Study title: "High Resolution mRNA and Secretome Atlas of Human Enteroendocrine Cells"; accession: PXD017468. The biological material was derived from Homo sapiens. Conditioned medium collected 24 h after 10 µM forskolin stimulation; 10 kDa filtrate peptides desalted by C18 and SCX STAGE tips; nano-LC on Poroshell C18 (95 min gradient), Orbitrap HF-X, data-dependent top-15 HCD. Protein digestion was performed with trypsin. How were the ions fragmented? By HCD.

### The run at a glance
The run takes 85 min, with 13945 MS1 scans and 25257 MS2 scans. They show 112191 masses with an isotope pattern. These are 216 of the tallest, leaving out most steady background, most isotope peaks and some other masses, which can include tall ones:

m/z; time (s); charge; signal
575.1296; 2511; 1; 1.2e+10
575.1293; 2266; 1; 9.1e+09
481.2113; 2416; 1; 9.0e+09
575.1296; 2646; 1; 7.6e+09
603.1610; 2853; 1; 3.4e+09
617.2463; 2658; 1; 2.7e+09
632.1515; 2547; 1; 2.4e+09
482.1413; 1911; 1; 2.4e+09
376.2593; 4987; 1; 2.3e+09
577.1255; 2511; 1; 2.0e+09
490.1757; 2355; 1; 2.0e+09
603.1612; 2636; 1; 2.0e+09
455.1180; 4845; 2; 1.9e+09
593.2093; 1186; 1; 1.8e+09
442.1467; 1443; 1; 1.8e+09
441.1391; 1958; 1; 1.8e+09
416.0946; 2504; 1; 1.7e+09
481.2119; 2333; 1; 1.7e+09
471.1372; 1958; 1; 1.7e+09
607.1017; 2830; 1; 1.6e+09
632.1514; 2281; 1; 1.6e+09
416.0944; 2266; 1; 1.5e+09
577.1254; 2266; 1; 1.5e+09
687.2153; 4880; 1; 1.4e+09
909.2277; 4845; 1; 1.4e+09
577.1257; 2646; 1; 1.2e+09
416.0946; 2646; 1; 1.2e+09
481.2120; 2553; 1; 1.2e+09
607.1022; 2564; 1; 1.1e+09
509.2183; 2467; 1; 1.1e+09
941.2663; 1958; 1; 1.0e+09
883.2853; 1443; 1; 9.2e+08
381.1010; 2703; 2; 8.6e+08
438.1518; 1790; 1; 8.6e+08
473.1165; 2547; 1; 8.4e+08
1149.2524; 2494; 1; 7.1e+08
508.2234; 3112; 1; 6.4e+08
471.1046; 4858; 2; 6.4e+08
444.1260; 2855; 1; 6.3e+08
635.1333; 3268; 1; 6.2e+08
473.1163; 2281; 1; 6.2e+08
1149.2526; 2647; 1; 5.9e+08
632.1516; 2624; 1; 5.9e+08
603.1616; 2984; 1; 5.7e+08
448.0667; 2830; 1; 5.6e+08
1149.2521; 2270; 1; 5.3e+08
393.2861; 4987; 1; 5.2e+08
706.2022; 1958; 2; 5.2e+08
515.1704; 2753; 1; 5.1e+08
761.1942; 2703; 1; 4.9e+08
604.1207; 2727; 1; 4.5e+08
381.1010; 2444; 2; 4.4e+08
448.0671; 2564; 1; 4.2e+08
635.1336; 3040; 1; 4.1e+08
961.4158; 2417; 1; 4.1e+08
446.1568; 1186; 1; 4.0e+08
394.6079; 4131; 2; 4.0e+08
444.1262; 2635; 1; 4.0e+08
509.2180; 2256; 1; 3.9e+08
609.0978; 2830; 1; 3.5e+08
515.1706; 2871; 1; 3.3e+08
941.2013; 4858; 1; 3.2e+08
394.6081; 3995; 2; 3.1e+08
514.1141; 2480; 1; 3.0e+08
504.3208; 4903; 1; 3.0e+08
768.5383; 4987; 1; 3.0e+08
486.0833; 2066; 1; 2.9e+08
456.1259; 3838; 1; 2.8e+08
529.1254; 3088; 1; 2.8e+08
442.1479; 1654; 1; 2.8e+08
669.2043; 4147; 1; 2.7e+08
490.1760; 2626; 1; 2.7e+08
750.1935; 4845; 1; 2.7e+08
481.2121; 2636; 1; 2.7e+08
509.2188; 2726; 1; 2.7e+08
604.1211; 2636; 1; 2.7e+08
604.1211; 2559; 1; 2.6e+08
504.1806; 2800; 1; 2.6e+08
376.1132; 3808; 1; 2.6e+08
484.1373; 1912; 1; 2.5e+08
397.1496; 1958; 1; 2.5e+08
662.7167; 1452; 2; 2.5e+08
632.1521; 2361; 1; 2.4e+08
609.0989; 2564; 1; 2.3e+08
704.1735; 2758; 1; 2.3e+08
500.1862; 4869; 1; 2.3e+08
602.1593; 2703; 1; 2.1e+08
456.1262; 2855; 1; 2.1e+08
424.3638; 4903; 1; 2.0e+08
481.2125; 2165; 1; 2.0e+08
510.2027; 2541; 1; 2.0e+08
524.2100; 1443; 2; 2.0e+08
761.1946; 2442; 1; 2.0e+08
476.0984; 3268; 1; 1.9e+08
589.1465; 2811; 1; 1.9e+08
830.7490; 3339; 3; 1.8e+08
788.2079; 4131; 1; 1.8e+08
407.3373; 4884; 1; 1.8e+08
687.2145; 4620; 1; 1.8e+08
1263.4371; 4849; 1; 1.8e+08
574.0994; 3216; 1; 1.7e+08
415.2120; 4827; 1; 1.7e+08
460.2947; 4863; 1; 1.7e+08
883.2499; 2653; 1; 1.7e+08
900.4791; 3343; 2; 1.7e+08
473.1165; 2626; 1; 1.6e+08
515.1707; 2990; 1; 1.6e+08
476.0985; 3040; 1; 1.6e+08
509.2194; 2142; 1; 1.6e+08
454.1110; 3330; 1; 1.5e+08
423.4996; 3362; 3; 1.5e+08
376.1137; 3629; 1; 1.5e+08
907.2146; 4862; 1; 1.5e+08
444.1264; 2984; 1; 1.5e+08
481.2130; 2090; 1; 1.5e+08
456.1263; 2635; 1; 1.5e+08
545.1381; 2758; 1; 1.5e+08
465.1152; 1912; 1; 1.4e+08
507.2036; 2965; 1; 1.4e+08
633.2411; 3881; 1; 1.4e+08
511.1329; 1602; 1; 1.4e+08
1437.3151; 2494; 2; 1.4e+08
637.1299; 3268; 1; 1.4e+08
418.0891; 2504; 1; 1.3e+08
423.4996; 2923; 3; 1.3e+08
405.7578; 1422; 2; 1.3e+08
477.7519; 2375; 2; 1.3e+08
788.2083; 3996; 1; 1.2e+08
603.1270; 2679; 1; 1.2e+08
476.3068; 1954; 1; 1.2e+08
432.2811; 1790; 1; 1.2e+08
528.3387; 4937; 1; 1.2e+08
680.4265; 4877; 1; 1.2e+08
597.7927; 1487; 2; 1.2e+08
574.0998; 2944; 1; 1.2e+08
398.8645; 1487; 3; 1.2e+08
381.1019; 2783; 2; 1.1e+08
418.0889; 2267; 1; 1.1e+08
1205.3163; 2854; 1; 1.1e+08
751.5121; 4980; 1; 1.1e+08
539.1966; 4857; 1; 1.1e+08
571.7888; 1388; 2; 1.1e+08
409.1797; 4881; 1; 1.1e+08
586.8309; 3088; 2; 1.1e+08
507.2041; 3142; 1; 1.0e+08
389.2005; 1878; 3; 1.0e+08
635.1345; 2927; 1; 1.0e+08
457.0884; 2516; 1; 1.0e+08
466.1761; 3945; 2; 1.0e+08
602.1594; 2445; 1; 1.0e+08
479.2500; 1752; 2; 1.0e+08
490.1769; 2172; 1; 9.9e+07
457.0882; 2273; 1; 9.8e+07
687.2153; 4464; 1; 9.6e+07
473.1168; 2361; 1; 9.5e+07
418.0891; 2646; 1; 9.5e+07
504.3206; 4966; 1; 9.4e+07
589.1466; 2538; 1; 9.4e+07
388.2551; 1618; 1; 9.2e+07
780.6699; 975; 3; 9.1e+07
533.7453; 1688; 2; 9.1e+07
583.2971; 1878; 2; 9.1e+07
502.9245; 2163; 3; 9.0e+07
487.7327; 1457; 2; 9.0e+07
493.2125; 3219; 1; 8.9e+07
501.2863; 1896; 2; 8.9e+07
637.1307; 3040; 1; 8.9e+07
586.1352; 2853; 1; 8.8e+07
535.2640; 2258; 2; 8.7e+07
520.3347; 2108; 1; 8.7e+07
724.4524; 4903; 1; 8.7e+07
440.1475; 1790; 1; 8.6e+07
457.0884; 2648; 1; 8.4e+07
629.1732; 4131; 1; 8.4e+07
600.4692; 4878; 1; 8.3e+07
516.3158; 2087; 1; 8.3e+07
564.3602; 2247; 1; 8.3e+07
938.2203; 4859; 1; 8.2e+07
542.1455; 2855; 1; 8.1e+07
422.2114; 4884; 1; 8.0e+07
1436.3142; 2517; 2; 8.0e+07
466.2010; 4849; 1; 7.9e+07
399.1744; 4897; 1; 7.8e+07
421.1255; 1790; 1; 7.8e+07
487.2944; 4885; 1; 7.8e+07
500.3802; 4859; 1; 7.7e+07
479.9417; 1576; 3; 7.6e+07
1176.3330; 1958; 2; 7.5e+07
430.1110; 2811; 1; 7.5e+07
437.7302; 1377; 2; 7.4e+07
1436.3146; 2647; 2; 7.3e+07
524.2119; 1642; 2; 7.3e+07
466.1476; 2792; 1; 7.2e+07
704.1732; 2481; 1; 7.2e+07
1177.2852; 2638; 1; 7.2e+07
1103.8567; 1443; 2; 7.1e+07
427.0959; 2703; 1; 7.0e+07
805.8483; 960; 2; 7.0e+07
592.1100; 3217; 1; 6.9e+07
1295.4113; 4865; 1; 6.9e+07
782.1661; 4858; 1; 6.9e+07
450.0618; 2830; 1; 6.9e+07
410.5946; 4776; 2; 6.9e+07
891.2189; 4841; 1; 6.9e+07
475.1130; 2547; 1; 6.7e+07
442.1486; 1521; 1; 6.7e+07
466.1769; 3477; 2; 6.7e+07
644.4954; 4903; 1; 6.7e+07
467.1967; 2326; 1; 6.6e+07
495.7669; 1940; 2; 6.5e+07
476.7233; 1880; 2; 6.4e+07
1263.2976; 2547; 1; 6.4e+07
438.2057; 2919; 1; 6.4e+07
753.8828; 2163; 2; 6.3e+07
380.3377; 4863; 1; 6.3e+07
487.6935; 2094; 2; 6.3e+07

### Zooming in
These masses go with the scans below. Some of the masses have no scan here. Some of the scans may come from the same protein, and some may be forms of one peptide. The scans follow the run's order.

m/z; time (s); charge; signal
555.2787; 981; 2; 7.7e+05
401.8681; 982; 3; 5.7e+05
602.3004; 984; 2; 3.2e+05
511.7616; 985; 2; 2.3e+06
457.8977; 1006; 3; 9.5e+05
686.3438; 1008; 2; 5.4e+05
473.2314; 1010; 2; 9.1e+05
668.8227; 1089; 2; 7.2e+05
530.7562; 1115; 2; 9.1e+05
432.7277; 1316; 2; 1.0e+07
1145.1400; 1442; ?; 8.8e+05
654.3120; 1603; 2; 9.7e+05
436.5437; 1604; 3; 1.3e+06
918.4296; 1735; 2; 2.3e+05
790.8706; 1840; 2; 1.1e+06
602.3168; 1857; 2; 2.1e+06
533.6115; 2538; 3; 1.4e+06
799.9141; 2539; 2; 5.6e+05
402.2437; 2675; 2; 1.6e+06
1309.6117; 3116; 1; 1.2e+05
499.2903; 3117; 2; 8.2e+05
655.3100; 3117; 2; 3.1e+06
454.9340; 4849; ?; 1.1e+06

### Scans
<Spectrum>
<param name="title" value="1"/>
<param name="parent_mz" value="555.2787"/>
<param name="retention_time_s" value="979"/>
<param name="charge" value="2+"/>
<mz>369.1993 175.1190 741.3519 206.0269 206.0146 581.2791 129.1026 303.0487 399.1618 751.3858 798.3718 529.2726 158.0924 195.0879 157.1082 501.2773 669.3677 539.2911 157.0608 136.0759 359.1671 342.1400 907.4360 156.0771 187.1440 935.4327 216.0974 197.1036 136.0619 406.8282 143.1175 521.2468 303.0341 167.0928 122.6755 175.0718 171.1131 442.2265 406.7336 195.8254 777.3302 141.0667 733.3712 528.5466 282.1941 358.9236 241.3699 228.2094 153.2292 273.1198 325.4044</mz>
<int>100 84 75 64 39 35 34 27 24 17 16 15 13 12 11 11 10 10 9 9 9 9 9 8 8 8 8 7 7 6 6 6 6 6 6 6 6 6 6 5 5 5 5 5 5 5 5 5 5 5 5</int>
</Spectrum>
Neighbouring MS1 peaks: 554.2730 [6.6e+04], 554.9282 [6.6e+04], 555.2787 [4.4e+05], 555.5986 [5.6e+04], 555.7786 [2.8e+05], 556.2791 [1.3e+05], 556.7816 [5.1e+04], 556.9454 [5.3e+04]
Best match: SDRGIPDGHR
Match probability: 0.99
From: Catalase (CAT, P00432, Bos taurus), a common contaminant
Labelled peaks: 143.1175 -> int. GI-CO, 157.1082 -> y1-H2O, 158.0924 -> y1-NH3, 167.0928 -> int. GH-CO, 171.1131 -> int. GI, 175.0718 -> a2, 175.1190 -> y1, 195.0879 -> int. GH, 342.1400 -> b3-NH3, 359.1671 -> b3, 369.1993 -> y3, 399.1618 -> b4-NH3, 501.2773 -> a5, 529.2726 -> b5, 581.2791 -> y5, 733.3712 -> y7-H2O, 741.3519 -> b7, 751.3858 -> y7, 798.3718 -> b8, 907.4360 -> a9, 935.4327 -> b9

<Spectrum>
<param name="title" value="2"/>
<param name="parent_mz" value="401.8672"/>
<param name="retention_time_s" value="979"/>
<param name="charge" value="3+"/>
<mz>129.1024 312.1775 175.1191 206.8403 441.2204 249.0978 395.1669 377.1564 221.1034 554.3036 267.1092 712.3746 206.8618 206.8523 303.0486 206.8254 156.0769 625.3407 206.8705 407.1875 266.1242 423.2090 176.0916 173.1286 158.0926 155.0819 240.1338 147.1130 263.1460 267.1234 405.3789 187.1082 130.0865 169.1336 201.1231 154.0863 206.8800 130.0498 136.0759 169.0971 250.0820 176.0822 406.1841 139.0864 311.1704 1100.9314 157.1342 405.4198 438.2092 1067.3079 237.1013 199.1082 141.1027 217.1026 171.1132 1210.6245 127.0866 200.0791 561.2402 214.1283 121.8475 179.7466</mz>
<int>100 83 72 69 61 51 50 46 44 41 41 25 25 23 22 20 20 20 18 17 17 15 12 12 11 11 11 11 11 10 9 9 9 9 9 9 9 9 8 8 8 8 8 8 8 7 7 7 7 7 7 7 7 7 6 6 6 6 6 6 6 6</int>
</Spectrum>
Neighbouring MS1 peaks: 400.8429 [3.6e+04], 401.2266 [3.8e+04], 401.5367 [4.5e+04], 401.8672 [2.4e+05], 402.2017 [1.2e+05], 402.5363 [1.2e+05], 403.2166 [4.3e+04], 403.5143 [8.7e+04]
Best match: EHQPSALEHR
Match probability: 0.99
From: Catalase (CAT, P00432, Bos taurus), a common contaminant
Labelled peaks: 158.0926 -> y1-NH3, 175.1191 -> y1, 249.0978 -> b2-H2O, 266.1242 -> int. HQ, 267.1092 -> b2, 312.1775 -> y2, 377.1564 -> b3-H2O, 395.1669 -> b3, 423.2090 -> y3-H2O, 441.2204 -> y3, 554.3036 -> y4, 561.2402 -> b5-H2O, 625.3407 -> y5, 712.3746 -> y6

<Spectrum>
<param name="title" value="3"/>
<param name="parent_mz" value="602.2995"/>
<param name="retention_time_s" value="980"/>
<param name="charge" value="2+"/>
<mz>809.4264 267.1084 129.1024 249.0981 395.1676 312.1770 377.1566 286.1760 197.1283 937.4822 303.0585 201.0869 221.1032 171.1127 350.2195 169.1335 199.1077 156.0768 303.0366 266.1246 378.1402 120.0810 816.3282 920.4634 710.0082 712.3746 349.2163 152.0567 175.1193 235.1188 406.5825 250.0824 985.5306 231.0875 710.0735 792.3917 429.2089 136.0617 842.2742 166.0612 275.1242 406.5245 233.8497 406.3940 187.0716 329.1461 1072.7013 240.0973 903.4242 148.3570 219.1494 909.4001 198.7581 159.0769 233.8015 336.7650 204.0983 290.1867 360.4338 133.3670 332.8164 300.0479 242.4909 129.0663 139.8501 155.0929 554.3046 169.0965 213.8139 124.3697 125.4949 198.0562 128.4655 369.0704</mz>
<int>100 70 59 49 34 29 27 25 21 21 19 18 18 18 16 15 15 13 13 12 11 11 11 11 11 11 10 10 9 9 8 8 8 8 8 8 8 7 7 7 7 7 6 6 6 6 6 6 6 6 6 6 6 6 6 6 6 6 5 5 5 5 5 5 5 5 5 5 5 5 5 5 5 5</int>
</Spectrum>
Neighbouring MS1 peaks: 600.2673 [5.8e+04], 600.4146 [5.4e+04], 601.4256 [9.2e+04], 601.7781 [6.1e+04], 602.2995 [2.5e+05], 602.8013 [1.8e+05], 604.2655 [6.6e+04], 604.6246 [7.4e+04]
Same neutral mass as scan 2, in a different charge state and at about the same time. Shared peaks include that scan's b2, b3, y1, y2, y4 and y6.
Best match: EHQPSALEHR
Match probability: 0.99
From: Catalase (CAT, P00432, Bos taurus), a common contaminant
Labelled peaks: 175.1193 -> y1, 249.0981 -> b2-H2O, 267.1084 -> b2, 312.1770 -> y2, 377.1566 -> b3-H2O, 378.1402 -> b3-NH3, 395.1676 -> b3, 554.3046 -> y4, 712.3746 -> y6, 792.3917 -> y7-NH3, 809.4264 -> y7, 920.4634 -> y8-NH3, 937.4822 -> y8

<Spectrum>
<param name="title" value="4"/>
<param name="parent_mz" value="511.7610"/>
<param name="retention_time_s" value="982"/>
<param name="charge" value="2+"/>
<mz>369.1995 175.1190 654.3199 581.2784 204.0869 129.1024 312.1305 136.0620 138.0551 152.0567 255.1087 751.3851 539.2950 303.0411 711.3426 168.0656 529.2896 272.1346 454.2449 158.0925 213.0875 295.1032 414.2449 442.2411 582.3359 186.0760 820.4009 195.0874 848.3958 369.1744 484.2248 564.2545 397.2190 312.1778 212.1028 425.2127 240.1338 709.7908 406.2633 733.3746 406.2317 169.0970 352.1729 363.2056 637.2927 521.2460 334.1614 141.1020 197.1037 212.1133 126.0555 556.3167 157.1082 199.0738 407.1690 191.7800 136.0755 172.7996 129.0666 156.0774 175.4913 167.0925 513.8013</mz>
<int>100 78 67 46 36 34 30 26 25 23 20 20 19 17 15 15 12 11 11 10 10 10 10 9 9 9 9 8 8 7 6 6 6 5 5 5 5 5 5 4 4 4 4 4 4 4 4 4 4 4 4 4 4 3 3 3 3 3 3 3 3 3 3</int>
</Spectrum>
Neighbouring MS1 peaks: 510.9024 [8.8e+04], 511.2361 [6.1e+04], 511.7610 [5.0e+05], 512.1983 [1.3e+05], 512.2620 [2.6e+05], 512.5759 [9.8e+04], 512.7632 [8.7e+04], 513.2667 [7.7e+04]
Relative to scan 1, this peptide measures about 87.04 Da lighter. The peaks in common include scan 1's y1, y3, y5 and y7. Shifted by that mass: that scan's b3 to 272.1346 (b2 here), b5 to 442.2411 (b4 here), b7 to 654.3199 (b6 here), b8 to 711.3426 (b7 here), b9 to 848.3958 (b8 here).
Best match: DRGIPDGHR
Match probability: 0.99
From: Catalase (CAT, P00432, Bos taurus), a common contaminant
Labelled peaks: 157.1082 -> y1-H2O, 158.0925 -> y1-NH3, 167.0925 -> int. GH-CO, 175.1190 -> y1, 195.0874 -> int. GH, 213.0875 -> int. PD, 255.1087 -> b2-NH3, 272.1346 -> b2, 312.1305 -> b3-NH3, 312.1778 -> y2, 352.1729 -> y3-NH3, 369.1995 -> y3, 407.1690 -> int. PDGH, 414.2449 -> a4, 425.2127 -> b4-NH3, 442.2411 -> b4, 454.2449 -> y8(2+), 484.2248 -> y4, 539.2950 -> b5, 564.2545 -> y5-NH3, 581.2784 -> y5, 637.2927 -> b6-NH3, 654.3199 -> b6, 711.3426 -> b7, 733.3746 -> y7-H2O, 751.3851 -> y7, 820.4009 -> a8, 848.3958 -> b8

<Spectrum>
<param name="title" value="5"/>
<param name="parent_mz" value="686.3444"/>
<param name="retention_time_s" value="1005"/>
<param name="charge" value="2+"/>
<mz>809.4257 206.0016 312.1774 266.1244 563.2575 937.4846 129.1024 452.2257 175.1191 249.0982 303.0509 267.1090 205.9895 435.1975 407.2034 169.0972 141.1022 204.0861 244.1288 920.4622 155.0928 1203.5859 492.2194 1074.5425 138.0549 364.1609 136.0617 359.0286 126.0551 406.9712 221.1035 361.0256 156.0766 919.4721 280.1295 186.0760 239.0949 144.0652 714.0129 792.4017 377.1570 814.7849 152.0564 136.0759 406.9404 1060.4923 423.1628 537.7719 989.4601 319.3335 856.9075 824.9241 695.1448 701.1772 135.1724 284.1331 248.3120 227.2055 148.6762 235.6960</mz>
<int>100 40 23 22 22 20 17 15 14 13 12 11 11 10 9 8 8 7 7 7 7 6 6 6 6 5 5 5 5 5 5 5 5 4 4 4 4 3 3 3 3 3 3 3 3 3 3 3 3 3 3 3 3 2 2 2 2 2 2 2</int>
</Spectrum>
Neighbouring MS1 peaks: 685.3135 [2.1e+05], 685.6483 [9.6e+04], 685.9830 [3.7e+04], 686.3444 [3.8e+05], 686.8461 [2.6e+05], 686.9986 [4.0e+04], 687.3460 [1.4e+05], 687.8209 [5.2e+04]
Relative to scan 3, this peptide measures about 168.09 Da heavier. Recurring here: that scan's y1, y2, y7 and y8. Shifted by that mass: scan 3's b2 to 435.1975 (b4 here), b3 to 563.2575 (b5 here).
Best match: APEHQPSALEHR
Match probability: 0.99
From: Catalase (CAT, P00432, Bos taurus), a common contaminant
Labelled peaks: 141.1022 -> a2, 169.0972 -> b2, 175.1191 -> y1, 249.0982 -> int. EH-H2O, 266.1244 -> int. HQ, 267.1090 -> int. EH, 280.1295 -> b3-H2O, 312.1774 -> y2, 364.1609 -> int. PEH, 407.2034 -> a4, 435.1975 -> b4, 492.2194 -> int. PEHQ, 537.7719 -> y9(2+), 563.2575 -> b5, 792.4017 -> y7-NH3, 809.4257 -> y7, 919.4721 -> y8-H2O, 920.4622 -> y8-NH3, 937.4846 -> y8, 1074.5425 -> y9, 1203.5859 -> y10

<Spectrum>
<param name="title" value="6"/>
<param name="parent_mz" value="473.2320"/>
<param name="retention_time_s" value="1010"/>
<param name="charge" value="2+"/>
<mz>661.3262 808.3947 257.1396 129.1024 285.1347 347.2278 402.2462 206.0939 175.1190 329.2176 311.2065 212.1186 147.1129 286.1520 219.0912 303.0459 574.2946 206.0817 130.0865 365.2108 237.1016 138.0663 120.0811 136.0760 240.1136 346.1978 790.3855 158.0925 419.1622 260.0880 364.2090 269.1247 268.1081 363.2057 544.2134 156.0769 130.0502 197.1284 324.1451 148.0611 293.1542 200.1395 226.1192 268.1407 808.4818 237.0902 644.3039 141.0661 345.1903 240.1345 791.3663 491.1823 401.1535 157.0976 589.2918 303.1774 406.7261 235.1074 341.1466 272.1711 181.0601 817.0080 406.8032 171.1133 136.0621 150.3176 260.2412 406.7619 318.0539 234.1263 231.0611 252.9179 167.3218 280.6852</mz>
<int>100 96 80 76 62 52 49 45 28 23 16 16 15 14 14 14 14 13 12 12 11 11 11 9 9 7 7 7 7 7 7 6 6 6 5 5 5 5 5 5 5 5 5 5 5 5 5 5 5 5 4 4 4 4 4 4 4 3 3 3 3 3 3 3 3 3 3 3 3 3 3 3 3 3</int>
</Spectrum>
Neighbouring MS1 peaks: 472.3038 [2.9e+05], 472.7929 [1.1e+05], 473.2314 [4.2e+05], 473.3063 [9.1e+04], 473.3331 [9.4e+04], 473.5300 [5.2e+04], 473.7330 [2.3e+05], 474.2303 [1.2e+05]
Best match: HFSGDVQR
Match probability: 0.99
From: Catalase (CAT, P00432, Bos taurus), a common contaminant
Labelled peaks: 120.0811 -> immonium F, 158.0925 -> y1-NH3, 175.1190 -> y1, 206.0939 -> b4-H2O(2+), 235.1074 -> int. FS, 257.1396 -> a2, 260.0880 -> int. SGD, 285.1347 -> b2, 286.1520 -> y2-NH3, 303.1774 -> y2, 402.2462 -> y3, 544.2134 -> b5, 574.2946 -> y5, 644.3039 -> y6-NH3, 661.3262 -> y6, 790.3855 -> y7-H2O, 791.3663 -> y7-NH3, 808.3947 -> y7

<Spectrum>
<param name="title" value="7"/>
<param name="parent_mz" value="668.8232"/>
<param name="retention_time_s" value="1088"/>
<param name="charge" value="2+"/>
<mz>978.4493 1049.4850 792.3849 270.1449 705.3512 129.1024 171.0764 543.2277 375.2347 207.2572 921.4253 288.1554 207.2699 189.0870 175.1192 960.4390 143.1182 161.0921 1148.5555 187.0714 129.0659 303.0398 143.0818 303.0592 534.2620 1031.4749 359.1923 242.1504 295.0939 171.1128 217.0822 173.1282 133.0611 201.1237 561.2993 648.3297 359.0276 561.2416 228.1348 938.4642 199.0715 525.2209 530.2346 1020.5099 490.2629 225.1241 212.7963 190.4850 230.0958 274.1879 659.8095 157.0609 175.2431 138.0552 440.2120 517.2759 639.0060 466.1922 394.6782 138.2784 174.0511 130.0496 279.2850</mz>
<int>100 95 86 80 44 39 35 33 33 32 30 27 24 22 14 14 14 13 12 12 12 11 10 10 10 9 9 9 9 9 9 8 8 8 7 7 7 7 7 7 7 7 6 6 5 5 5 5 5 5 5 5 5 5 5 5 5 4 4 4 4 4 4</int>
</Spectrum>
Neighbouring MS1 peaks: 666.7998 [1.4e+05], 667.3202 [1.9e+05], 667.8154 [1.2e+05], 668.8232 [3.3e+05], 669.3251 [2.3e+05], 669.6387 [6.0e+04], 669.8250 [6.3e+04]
Best match: STVAGESGSADTVR
Match probability: 0.99
From: Catalase (CAT, P00432, Bos taurus), a common contaminant
Labelled peaks: 129.0659 -> int. AG, 143.1182 -> int. VA-CO, 161.0921 -> a2, 171.0764 -> b2-H2O, 171.1128 -> int. VA, 173.1282 -> int. TV-CO, 175.1192 -> y1, 187.0714 -> int. GE, 189.0870 -> b2, 199.0715 -> int. ES-H2O, 201.1237 -> int. TV, 217.0822 -> int. ES, 228.1348 -> int. VAG, 270.1449 -> b3-H2O, 274.1879 -> y2, 288.1554 -> b3, 359.1923 -> b4, 375.2347 -> y3, 490.2629 -> y4, 561.2993 -> y5, 648.3297 -> y6, 659.8095 -> prec-H2O(2+), 705.3512 -> y7, 792.3849 -> y8, 921.4253 -> y9, 960.4390 -> y10-H2O, 978.4493 -> y10, 1031.4749 -> y11-H2O, 1049.4850 -> y11, 1148.5555 -> y12

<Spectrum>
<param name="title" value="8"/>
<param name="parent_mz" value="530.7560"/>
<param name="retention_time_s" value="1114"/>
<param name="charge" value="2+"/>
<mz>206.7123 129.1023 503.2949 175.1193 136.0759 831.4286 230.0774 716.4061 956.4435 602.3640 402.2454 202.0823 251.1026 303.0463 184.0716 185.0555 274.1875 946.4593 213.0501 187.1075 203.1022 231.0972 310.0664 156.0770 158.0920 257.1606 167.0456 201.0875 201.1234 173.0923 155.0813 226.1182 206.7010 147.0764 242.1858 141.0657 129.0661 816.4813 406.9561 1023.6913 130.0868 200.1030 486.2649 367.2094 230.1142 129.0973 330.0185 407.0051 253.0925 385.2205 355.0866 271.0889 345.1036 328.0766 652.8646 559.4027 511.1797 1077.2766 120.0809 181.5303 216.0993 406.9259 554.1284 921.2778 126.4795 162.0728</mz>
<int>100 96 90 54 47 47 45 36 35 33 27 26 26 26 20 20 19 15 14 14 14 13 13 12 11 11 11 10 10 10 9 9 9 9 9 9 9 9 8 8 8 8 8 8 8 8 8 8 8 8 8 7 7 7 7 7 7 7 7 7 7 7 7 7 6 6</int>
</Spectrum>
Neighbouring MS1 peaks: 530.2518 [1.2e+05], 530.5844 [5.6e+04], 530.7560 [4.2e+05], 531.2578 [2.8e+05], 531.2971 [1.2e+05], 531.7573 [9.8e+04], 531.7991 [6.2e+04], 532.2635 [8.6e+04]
Best match: NDDNVTQVR
Match probability: 0.99
From: Catalase (CAT, P00432, Bos taurus), a common contaminant
Labelled peaks: 158.0920 -> y1-NH3, 175.1193 -> y1, 202.0823 -> a2, 213.0501 -> b2-NH3, 230.0774 -> b2, 257.1606 -> y2-NH3, 274.1875 -> y2, 328.0766 -> b3-NH3, 345.1036 -> b3, 385.2205 -> y3-NH3, 402.2454 -> y3, 486.2649 -> y4-NH3, 503.2949 -> y4, 602.3640 -> y5, 716.4061 -> y6, 831.4286 -> y7, 946.4593 -> y8

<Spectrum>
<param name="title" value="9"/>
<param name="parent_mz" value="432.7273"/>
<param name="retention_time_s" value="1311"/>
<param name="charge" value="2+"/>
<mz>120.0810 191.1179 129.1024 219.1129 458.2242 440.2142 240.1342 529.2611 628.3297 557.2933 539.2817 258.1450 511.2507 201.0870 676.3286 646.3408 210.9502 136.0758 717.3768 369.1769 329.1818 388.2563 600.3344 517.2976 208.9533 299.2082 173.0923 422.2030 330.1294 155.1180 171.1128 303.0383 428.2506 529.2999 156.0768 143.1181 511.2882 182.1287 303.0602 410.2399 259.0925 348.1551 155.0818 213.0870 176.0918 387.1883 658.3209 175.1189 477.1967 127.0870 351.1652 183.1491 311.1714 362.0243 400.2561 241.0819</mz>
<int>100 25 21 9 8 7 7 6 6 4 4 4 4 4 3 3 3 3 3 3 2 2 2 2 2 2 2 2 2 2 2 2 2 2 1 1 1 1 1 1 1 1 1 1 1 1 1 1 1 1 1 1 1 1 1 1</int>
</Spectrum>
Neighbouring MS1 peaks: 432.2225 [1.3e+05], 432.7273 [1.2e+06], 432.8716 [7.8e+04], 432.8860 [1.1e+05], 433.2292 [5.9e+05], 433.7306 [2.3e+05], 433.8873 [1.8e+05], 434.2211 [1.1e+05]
Best match: FAEELQK
Match probability: 0.55
From: Coiled-coil domain-containing protein 138 (CCDC138, Q96M89) (or a close relative), if the peptide is right
Labelled peaks: 120.0810 -> immonium F, 129.1024 -> y1-H2O, 173.0923 -> int. AE-CO, 191.1179 -> a2, 201.0870 -> int. AE, 219.1129 -> b2, 241.0819 -> int. EE-H2O, 258.1450 -> y2-NH3, 259.0925 -> int. EE, 330.1294 -> int. AEE, 348.1551 -> b3, 388.2563 -> y3, 477.1967 -> b4, 517.2976 -> y4, 628.3297 -> y5-H2O, 646.3408 -> y5, 717.3768 -> y6

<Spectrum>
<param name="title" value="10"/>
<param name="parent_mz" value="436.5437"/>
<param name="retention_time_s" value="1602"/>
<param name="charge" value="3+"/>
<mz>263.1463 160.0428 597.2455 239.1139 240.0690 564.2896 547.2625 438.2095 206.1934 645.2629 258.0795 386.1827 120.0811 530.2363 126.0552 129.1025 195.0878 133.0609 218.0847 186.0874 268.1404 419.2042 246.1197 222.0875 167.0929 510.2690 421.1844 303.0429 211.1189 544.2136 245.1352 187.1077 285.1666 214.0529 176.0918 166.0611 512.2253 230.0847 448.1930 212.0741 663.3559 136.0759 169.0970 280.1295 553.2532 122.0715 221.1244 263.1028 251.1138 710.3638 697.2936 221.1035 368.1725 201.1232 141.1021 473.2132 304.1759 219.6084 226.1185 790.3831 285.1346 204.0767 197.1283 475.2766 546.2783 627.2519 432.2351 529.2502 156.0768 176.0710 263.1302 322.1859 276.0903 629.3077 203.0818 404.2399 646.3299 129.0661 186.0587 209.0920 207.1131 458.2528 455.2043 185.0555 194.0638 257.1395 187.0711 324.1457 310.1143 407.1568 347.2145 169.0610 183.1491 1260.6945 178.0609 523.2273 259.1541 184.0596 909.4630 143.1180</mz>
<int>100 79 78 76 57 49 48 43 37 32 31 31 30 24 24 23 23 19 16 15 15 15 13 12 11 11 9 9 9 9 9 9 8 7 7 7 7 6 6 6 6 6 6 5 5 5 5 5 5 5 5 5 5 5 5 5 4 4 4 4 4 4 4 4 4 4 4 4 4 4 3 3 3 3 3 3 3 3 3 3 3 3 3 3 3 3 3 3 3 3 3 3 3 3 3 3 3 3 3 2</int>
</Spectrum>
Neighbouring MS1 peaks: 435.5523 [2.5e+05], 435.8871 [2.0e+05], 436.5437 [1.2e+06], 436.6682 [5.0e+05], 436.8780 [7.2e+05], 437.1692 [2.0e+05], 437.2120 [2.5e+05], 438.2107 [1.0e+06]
Best match: THFSGDVQRFN
Match probability: 0.99
From: Catalase (CAT, P00432, Bos taurus), a common contaminant
Labelled peaks: 120.0811 -> immonium F, 133.0609 -> y1, 211.1189 -> a2, 221.1035 -> b2-H2O, 239.1139 -> b2, 263.1028 -> y2-NH3, 280.1295 -> y2, 368.1725 -> b3-H2O, 386.1827 -> b3, 407.1568 -> int. FSGD, 419.2042 -> y3-NH3, 432.2351 -> int. QRF, 455.2043 -> b4-H2O, 473.2132 -> b4, 512.2253 -> b5-H2O, 530.2363 -> b5, 546.2783 -> y4-H2O, 547.2625 -> y4-NH3, 564.2896 -> y4, 627.2519 -> b6-H2O, 645.2629 -> b6, 646.3299 -> y5-NH3, 663.3559 -> y5

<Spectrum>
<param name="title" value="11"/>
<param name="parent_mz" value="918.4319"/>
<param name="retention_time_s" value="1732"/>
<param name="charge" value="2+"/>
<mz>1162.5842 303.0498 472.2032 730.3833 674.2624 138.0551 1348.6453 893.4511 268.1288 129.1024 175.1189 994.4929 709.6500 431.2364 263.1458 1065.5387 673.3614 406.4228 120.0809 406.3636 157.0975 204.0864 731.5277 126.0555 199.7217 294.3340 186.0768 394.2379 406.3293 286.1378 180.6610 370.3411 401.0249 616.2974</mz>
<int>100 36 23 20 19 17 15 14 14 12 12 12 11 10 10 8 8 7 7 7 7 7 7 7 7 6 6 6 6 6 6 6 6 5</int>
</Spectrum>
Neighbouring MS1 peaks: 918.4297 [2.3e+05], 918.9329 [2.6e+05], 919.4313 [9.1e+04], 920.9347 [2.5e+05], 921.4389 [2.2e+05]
Best match: SDPSTGEPATYGELQQR
Match probability: 0.99
From: Plectin (PLEC, Q15149)
Labelled peaks: 175.1189 -> y1, 268.1288 -> int. PST-H2O, 286.1378 -> int. PST, 431.2364 -> y3, 472.2032 -> int. PSTGE, 673.3614 -> y5, 674.2624 -> b7, 730.3833 -> y6, 893.4511 -> y7, 994.4929 -> y8, 1065.5387 -> y9, 1162.5842 -> y10, 1348.6453 -> y12

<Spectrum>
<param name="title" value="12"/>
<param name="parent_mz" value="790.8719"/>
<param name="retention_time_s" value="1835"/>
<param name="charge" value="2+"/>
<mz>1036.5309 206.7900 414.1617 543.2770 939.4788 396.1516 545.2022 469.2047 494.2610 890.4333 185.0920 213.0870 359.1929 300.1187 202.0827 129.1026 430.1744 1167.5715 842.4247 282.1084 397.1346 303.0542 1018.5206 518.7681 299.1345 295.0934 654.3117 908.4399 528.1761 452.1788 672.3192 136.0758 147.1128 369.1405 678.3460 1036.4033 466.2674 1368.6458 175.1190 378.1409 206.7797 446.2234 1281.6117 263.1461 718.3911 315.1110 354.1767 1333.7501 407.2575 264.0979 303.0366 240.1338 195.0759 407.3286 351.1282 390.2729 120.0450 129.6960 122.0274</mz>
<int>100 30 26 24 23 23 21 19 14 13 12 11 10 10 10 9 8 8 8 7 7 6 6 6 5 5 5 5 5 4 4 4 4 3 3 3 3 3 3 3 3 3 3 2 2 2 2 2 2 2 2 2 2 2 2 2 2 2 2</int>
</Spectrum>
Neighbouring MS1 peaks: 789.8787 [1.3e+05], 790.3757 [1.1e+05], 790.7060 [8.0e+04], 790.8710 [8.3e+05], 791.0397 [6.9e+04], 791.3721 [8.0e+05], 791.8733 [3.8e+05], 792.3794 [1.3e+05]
Best match: DPSNMPPGIEPSPDK
Match probability: 0.99
From: Catalase (CAT, P00432, Bos taurus), a common contaminant
Labelled peaks: 129.1026 -> y1-H2O, 147.1128 -> y1, 185.0920 -> a2, 195.0759 -> b2-H2O, 202.0827 -> int. SN, 213.0870 -> b2, 282.1084 -> b3-H2O, 299.1345 -> int. PSN, 300.1187 -> b3, 359.1929 -> y3, 396.1516 -> b4-H2O, 397.1346 -> b4-NH3, 414.1617 -> b4, 430.1744 -> int. PSNM, 446.2234 -> y4, 494.2610 -> int. PPGIE, 518.7681 -> y10(2+), 528.1761 -> b5-NH3, 543.2770 -> y5, 545.2022 -> b5, 654.3117 -> y6-H2O, 672.3192 -> y6, 842.4247 -> y8, 939.4788 -> y9, 1018.5206 -> y10-H2O, 1036.5309 -> y10, 1167.5715 -> y11, 1281.6117 -> y12, 1368.6458 -> y13

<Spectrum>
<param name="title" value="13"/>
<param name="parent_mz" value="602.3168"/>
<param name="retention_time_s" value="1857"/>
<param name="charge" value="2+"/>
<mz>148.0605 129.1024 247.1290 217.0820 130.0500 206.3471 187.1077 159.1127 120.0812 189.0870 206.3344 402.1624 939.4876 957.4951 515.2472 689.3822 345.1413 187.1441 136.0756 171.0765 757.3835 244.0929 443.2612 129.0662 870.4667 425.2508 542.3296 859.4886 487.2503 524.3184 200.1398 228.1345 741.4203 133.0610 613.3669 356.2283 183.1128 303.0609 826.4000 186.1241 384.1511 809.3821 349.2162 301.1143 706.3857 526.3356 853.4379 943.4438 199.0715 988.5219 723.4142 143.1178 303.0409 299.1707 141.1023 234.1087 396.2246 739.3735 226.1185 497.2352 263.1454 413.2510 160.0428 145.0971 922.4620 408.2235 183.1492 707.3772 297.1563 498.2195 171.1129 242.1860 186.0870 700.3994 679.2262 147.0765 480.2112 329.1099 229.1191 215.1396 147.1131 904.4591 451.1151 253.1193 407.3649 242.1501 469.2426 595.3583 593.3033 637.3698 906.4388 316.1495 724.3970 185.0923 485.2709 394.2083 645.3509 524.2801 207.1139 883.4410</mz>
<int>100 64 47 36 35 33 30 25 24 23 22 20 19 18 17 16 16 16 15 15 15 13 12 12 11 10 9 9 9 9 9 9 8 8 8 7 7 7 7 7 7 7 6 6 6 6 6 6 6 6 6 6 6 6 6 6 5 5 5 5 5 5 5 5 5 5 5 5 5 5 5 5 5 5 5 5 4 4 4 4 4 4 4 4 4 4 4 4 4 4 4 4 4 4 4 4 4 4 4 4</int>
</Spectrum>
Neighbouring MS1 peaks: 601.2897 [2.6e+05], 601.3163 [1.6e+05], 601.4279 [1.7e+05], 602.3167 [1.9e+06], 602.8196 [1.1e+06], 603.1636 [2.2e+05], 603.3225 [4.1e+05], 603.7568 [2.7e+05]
Best match: TDQGIKNLSVE
Match probability: 0.99
From: Catalase (CAT, P00432, Bos taurus), a common contaminant
Labelled peaks: 130.0500 -> y1-H2O, 143.1178 -> int. GI-CO, 148.0605 -> y1, 159.1127 -> int. SV-CO, 171.1129 -> int. GI, 186.0870 -> int. QG, 187.1077 -> int. SV, 189.0870 -> a2, 199.0715 -> b2-H2O, 200.1398 -> int. NL-CO, 217.0820 -> b2, 228.1345 -> int. NL, 229.1191 -> y2-H2O, 242.1860 -> int. IK, 244.0929 -> int. DQ, 247.1290 -> y2, 299.1707 -> int. QGI, 301.1143 -> int. DQG, 316.1495 -> y3-H2O, 345.1413 -> b3, 356.2283 -> int. IKN, 384.1511 -> b4-H2O, 402.1624 -> b4, 413.2510 -> int. GIKN, 443.2612 -> int. KNLS, 485.2709 -> y9-H2O(2+), 487.2503 -> a5, 497.2352 -> b5-H2O, 498.2195 -> b5-NH3, 515.2472 -> b5, 593.3033 -> prec-H2O(2+), 689.3822 -> y6, 739.3735 -> b7-H2O, 757.3835 -> b7, 853.4379 -> b8-NH3, 859.4886 -> y8, 870.4667 -> b8, 939.4876 -> b9-H2O, 957.4951 -> b9

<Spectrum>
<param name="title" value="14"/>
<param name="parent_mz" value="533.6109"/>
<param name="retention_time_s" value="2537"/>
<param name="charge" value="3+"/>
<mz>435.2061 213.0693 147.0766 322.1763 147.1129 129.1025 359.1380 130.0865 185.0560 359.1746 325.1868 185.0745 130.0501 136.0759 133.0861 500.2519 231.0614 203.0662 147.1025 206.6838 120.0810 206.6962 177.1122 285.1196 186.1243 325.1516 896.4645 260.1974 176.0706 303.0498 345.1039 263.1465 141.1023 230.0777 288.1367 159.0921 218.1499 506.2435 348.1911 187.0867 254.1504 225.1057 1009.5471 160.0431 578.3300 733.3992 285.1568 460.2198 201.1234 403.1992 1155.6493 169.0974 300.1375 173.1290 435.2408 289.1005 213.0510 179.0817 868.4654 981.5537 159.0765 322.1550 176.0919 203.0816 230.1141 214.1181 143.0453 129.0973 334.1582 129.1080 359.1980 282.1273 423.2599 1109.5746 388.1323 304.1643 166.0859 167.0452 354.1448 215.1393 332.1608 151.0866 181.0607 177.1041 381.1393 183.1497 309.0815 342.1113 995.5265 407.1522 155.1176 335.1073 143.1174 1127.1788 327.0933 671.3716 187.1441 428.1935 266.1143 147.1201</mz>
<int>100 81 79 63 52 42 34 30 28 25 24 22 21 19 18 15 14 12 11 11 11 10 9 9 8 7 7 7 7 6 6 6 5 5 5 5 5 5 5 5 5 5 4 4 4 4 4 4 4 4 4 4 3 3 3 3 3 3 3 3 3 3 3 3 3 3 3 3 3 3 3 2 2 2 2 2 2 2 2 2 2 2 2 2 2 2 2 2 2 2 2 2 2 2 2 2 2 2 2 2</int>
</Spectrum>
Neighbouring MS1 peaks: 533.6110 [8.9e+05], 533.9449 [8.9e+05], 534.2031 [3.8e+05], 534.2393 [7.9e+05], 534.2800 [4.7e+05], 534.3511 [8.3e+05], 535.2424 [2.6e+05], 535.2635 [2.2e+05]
Best match: DDNVTQVRTFYLK
Match probability: 0.99
From: Catalase (CAT, P00432, Bos taurus), a common contaminant
Labelled peaks: 120.0810 -> immonium F, 129.1025 -> y1-H2O, 130.0865 -> y1-NH3, 136.0759 -> immonium Y, 147.1129 -> y1, 203.0662 -> a2, 213.0510 -> b2-H2O, 231.0614 -> b2, 260.1974 -> y2, 327.0933 -> b3-H2O, 345.1039 -> b3, 423.2599 -> y3, 506.2435 -> b9-H2O(2+), 578.3300 -> y9(2+), 671.3716 -> y5, 733.3992 -> y12-H2O(2+), 1155.6493 -> y9

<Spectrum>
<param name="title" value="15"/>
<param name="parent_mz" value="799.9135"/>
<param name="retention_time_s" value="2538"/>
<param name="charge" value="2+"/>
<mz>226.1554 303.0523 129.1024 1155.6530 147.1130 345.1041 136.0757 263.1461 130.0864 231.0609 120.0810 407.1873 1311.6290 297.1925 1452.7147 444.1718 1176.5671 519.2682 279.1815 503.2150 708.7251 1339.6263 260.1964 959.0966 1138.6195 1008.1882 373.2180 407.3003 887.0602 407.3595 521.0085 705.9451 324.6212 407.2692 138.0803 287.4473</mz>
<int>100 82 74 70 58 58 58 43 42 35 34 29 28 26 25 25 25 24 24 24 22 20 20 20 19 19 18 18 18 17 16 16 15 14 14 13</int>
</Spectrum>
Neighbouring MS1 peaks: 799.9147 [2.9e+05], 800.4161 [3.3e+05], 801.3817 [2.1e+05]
The same neutral mass as scan 14, in a different charge state and at about the same time. Shared peaks include scan 14's b2, b3, y1, y2 and y9.
Best match: DDNVTQVRTFYLK
Match probability: 0.99
From: Catalase (CAT, P00432, Bos taurus), a common contaminant
Labelled peaks: 120.0810 -> immonium F, 129.1024 -> y1-H2O, 130.0864 -> y1-NH3, 136.0757 -> immonium Y, 147.1130 -> y1, 231.0609 -> b2, 260.1964 -> y2, 345.1041 -> b3, 444.1718 -> b4, 1138.6195 -> y9-NH3, 1155.6530 -> y9, 1176.5671 -> b10, 1311.6290 -> a11, 1339.6263 -> b11, 1452.7147 -> b12

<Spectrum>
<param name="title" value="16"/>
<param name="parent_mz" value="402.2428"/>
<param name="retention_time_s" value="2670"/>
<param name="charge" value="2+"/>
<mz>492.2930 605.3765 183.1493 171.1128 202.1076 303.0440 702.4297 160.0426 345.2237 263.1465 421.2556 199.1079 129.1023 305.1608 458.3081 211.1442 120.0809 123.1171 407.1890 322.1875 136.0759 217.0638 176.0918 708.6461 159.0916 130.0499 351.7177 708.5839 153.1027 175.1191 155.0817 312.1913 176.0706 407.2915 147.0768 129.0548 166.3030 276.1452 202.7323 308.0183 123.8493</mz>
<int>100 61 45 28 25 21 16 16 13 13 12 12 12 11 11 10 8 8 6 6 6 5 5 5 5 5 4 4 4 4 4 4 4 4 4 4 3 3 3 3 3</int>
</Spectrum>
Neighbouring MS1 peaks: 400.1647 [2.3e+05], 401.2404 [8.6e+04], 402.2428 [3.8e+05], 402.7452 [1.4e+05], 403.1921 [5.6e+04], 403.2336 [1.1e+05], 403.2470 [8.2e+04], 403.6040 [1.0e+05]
Best match: TPIAVRF
Match probability: 0.99
From: Catalase (CAT, P00432, Bos taurus) (or a close relative), a common contaminant
Labelled peaks: 120.0809 -> immonium F, 171.1128 -> a2, 183.1493 -> int. PI-CO, 199.1079 -> b2, 211.1442 -> int. PI, 305.1608 -> y2-NH3, 312.1913 -> b3, 322.1875 -> y2, 351.7177 -> y6(2+), 421.2556 -> y3, 492.2930 -> y4, 605.3765 -> y5, 702.4297 -> y6

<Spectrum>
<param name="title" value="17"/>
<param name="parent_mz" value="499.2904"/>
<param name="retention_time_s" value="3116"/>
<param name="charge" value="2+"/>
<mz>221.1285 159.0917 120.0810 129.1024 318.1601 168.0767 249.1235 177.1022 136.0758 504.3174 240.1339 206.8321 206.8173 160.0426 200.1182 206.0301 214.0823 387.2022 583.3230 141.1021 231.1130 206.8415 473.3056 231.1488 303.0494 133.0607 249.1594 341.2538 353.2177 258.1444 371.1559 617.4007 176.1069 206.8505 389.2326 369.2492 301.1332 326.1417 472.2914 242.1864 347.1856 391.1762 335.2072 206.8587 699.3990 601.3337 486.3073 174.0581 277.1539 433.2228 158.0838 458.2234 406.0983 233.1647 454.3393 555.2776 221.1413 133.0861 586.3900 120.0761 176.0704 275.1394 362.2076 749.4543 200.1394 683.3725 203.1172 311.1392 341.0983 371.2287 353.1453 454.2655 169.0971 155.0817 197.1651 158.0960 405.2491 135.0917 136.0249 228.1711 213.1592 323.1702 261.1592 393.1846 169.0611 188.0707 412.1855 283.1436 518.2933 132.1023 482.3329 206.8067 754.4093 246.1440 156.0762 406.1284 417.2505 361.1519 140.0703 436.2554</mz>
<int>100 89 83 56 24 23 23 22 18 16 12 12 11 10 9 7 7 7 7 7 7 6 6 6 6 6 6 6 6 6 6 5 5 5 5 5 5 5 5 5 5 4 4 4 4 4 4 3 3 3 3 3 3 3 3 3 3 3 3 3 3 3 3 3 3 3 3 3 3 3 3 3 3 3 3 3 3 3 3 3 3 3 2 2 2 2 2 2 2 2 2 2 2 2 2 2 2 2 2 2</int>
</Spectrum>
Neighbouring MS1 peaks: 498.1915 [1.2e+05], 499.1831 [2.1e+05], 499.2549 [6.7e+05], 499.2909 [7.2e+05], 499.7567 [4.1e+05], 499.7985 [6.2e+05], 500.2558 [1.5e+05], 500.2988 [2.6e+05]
Best match: TFYLKVLN
Match probability: 0.35
From: Catalase (CAT, P00432, Bos taurus), a common contaminant, if the peptide is right
Labelled peaks: 120.0810 -> immonium F, 133.0607 -> y1, 136.0758 -> immonium Y, 221.1285 -> a2, 231.1130 -> b2-H2O, 246.1440 -> y2, 249.1235 -> b2, 341.2538 -> int. LKV, 405.2491 -> int. YLK, 412.1855 -> b3, 454.3393 -> int. LKVL, 473.3056 -> y4, 504.3174 -> int. YLKV, 586.3900 -> y5, 749.4543 -> y6

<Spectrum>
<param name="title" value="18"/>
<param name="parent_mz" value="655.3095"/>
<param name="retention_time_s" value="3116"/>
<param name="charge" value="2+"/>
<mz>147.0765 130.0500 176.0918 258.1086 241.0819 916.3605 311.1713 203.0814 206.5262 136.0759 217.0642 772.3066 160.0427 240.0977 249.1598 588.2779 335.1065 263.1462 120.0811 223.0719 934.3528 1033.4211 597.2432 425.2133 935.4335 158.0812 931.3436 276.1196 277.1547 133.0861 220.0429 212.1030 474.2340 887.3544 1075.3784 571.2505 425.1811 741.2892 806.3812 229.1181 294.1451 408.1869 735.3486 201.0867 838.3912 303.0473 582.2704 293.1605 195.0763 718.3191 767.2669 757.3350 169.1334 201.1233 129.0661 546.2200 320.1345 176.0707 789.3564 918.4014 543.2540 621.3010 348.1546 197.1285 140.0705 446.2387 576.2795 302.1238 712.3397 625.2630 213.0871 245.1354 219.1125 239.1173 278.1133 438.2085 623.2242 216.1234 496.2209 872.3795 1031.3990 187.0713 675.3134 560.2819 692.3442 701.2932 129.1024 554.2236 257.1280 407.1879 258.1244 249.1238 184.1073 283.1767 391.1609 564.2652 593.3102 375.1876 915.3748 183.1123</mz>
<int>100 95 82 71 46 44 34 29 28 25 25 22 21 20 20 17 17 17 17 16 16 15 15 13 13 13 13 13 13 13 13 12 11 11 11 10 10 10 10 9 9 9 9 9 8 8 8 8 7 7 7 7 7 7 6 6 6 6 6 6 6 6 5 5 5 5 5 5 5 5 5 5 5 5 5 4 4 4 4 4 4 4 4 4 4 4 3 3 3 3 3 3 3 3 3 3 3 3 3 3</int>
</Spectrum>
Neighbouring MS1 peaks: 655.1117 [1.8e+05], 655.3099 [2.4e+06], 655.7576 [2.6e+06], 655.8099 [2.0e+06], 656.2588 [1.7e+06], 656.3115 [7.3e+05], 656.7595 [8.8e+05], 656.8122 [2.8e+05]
Best match: NPVNYFAEVEQ
Match probability: 0.99
From: Catalase (CAT, P00432, Bos taurus), a common contaminant
Labelled peaks: 120.0811 -> immonium F, 129.0661 -> y1-H2O, 130.0500 -> y1-NH3, 136.0759 -> immonium Y, 147.0765 -> y1, 184.1073 -> a2, 195.0763 -> b2-NH3, 212.1030 -> b2, 258.1086 -> y2-H2O, 276.1196 -> y2, 283.1767 -> a3, 293.1605 -> b3-H2O, 294.1451 -> b3-NH3, 311.1713 -> b3, 348.1546 -> int. FAE, 375.1876 -> y3, 408.1869 -> b4-NH3, 425.1811 -> int. NYF, 425.2133 -> b4, 474.2340 -> int. PVNY, 496.2209 -> int. NYFA, 560.2819 -> a5, 571.2505 -> b5-NH3, 588.2779 -> b5, 621.3010 -> int. PVNYF, 692.3442 -> int. PVNYFA, 718.3191 -> b6-NH3, 735.3486 -> b6, 789.3564 -> b7-NH3, 806.3812 -> b7, 918.4014 -> b8-NH3, 935.4335 -> b8

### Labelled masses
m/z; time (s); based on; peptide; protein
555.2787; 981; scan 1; SDRGIPDGHR; CAT of Bos taurus, a contaminant
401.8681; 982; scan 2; EHQPSALEHR; CAT of Bos taurus, a contaminant
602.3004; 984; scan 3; EHQPSALEHR; CAT of Bos taurus, a contaminant
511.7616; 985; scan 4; DRGIPDGHR; CAT of Bos taurus, a contaminant
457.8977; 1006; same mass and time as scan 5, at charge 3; APEHQPSALEHR; CAT of Bos taurus, a contaminant
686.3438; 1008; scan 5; APEHQPSALEHR; CAT of Bos taurus, a contaminant
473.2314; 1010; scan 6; HFSGDVQR; CAT of Bos taurus, a contaminant
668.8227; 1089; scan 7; STVAGESGSADTVR; CAT of Bos taurus, a contaminant
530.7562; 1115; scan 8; NDDNVTQVR; CAT of Bos taurus, a contaminant
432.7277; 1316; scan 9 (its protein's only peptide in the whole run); FAEELQK (uncertain); CCDC138 (or a close relative), if the peptide is right (rests on one peptide)
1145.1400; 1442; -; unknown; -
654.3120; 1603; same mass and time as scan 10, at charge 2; THFSGDVQRFN; CAT of Bos taurus, a contaminant
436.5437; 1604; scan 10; THFSGDVQRFN; CAT of Bos taurus, a contaminant
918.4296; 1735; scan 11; SDPSTGEPATYGELQQR; PLEC
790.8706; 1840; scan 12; DPSNMPPGIEPSPDK; CAT of Bos taurus, a contaminant
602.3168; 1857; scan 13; TDQGIKNLSVE; CAT of Bos taurus, a contaminant
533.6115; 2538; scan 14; DDNVTQVRTFYLK; CAT of Bos taurus, a contaminant
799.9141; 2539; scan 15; DDNVTQVRTFYLK; CAT of Bos taurus, a contaminant
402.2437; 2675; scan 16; TPIAVRF; CAT of Bos taurus (or a close relative), a contaminant
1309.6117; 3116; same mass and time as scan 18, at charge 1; NPVNYFAEVEQ; CAT of Bos taurus, a contaminant
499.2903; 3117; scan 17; TFYLKVLN (only a guess); CAT of Bos taurus, a contaminant, if the peptide is right
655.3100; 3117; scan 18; NPVNYFAEVEQ; CAT of Bos taurus, a contaminant
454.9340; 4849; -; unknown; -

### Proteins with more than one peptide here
- Scans 1, 2, 3, 4, 5, 6, 7, 8, 10, 12, 13, 14, 15, 16 and 18: 13 peptides of Catalase (CAT, P00432, Bos taurus), a common contaminant. These scans cover residues 107-127, 201-210, 238-248, 321-331, 335-349, 411-433 and 436-449 of its 527 residues. 1 of the peptides could also come from a close relative. Scan 17 may belong here too.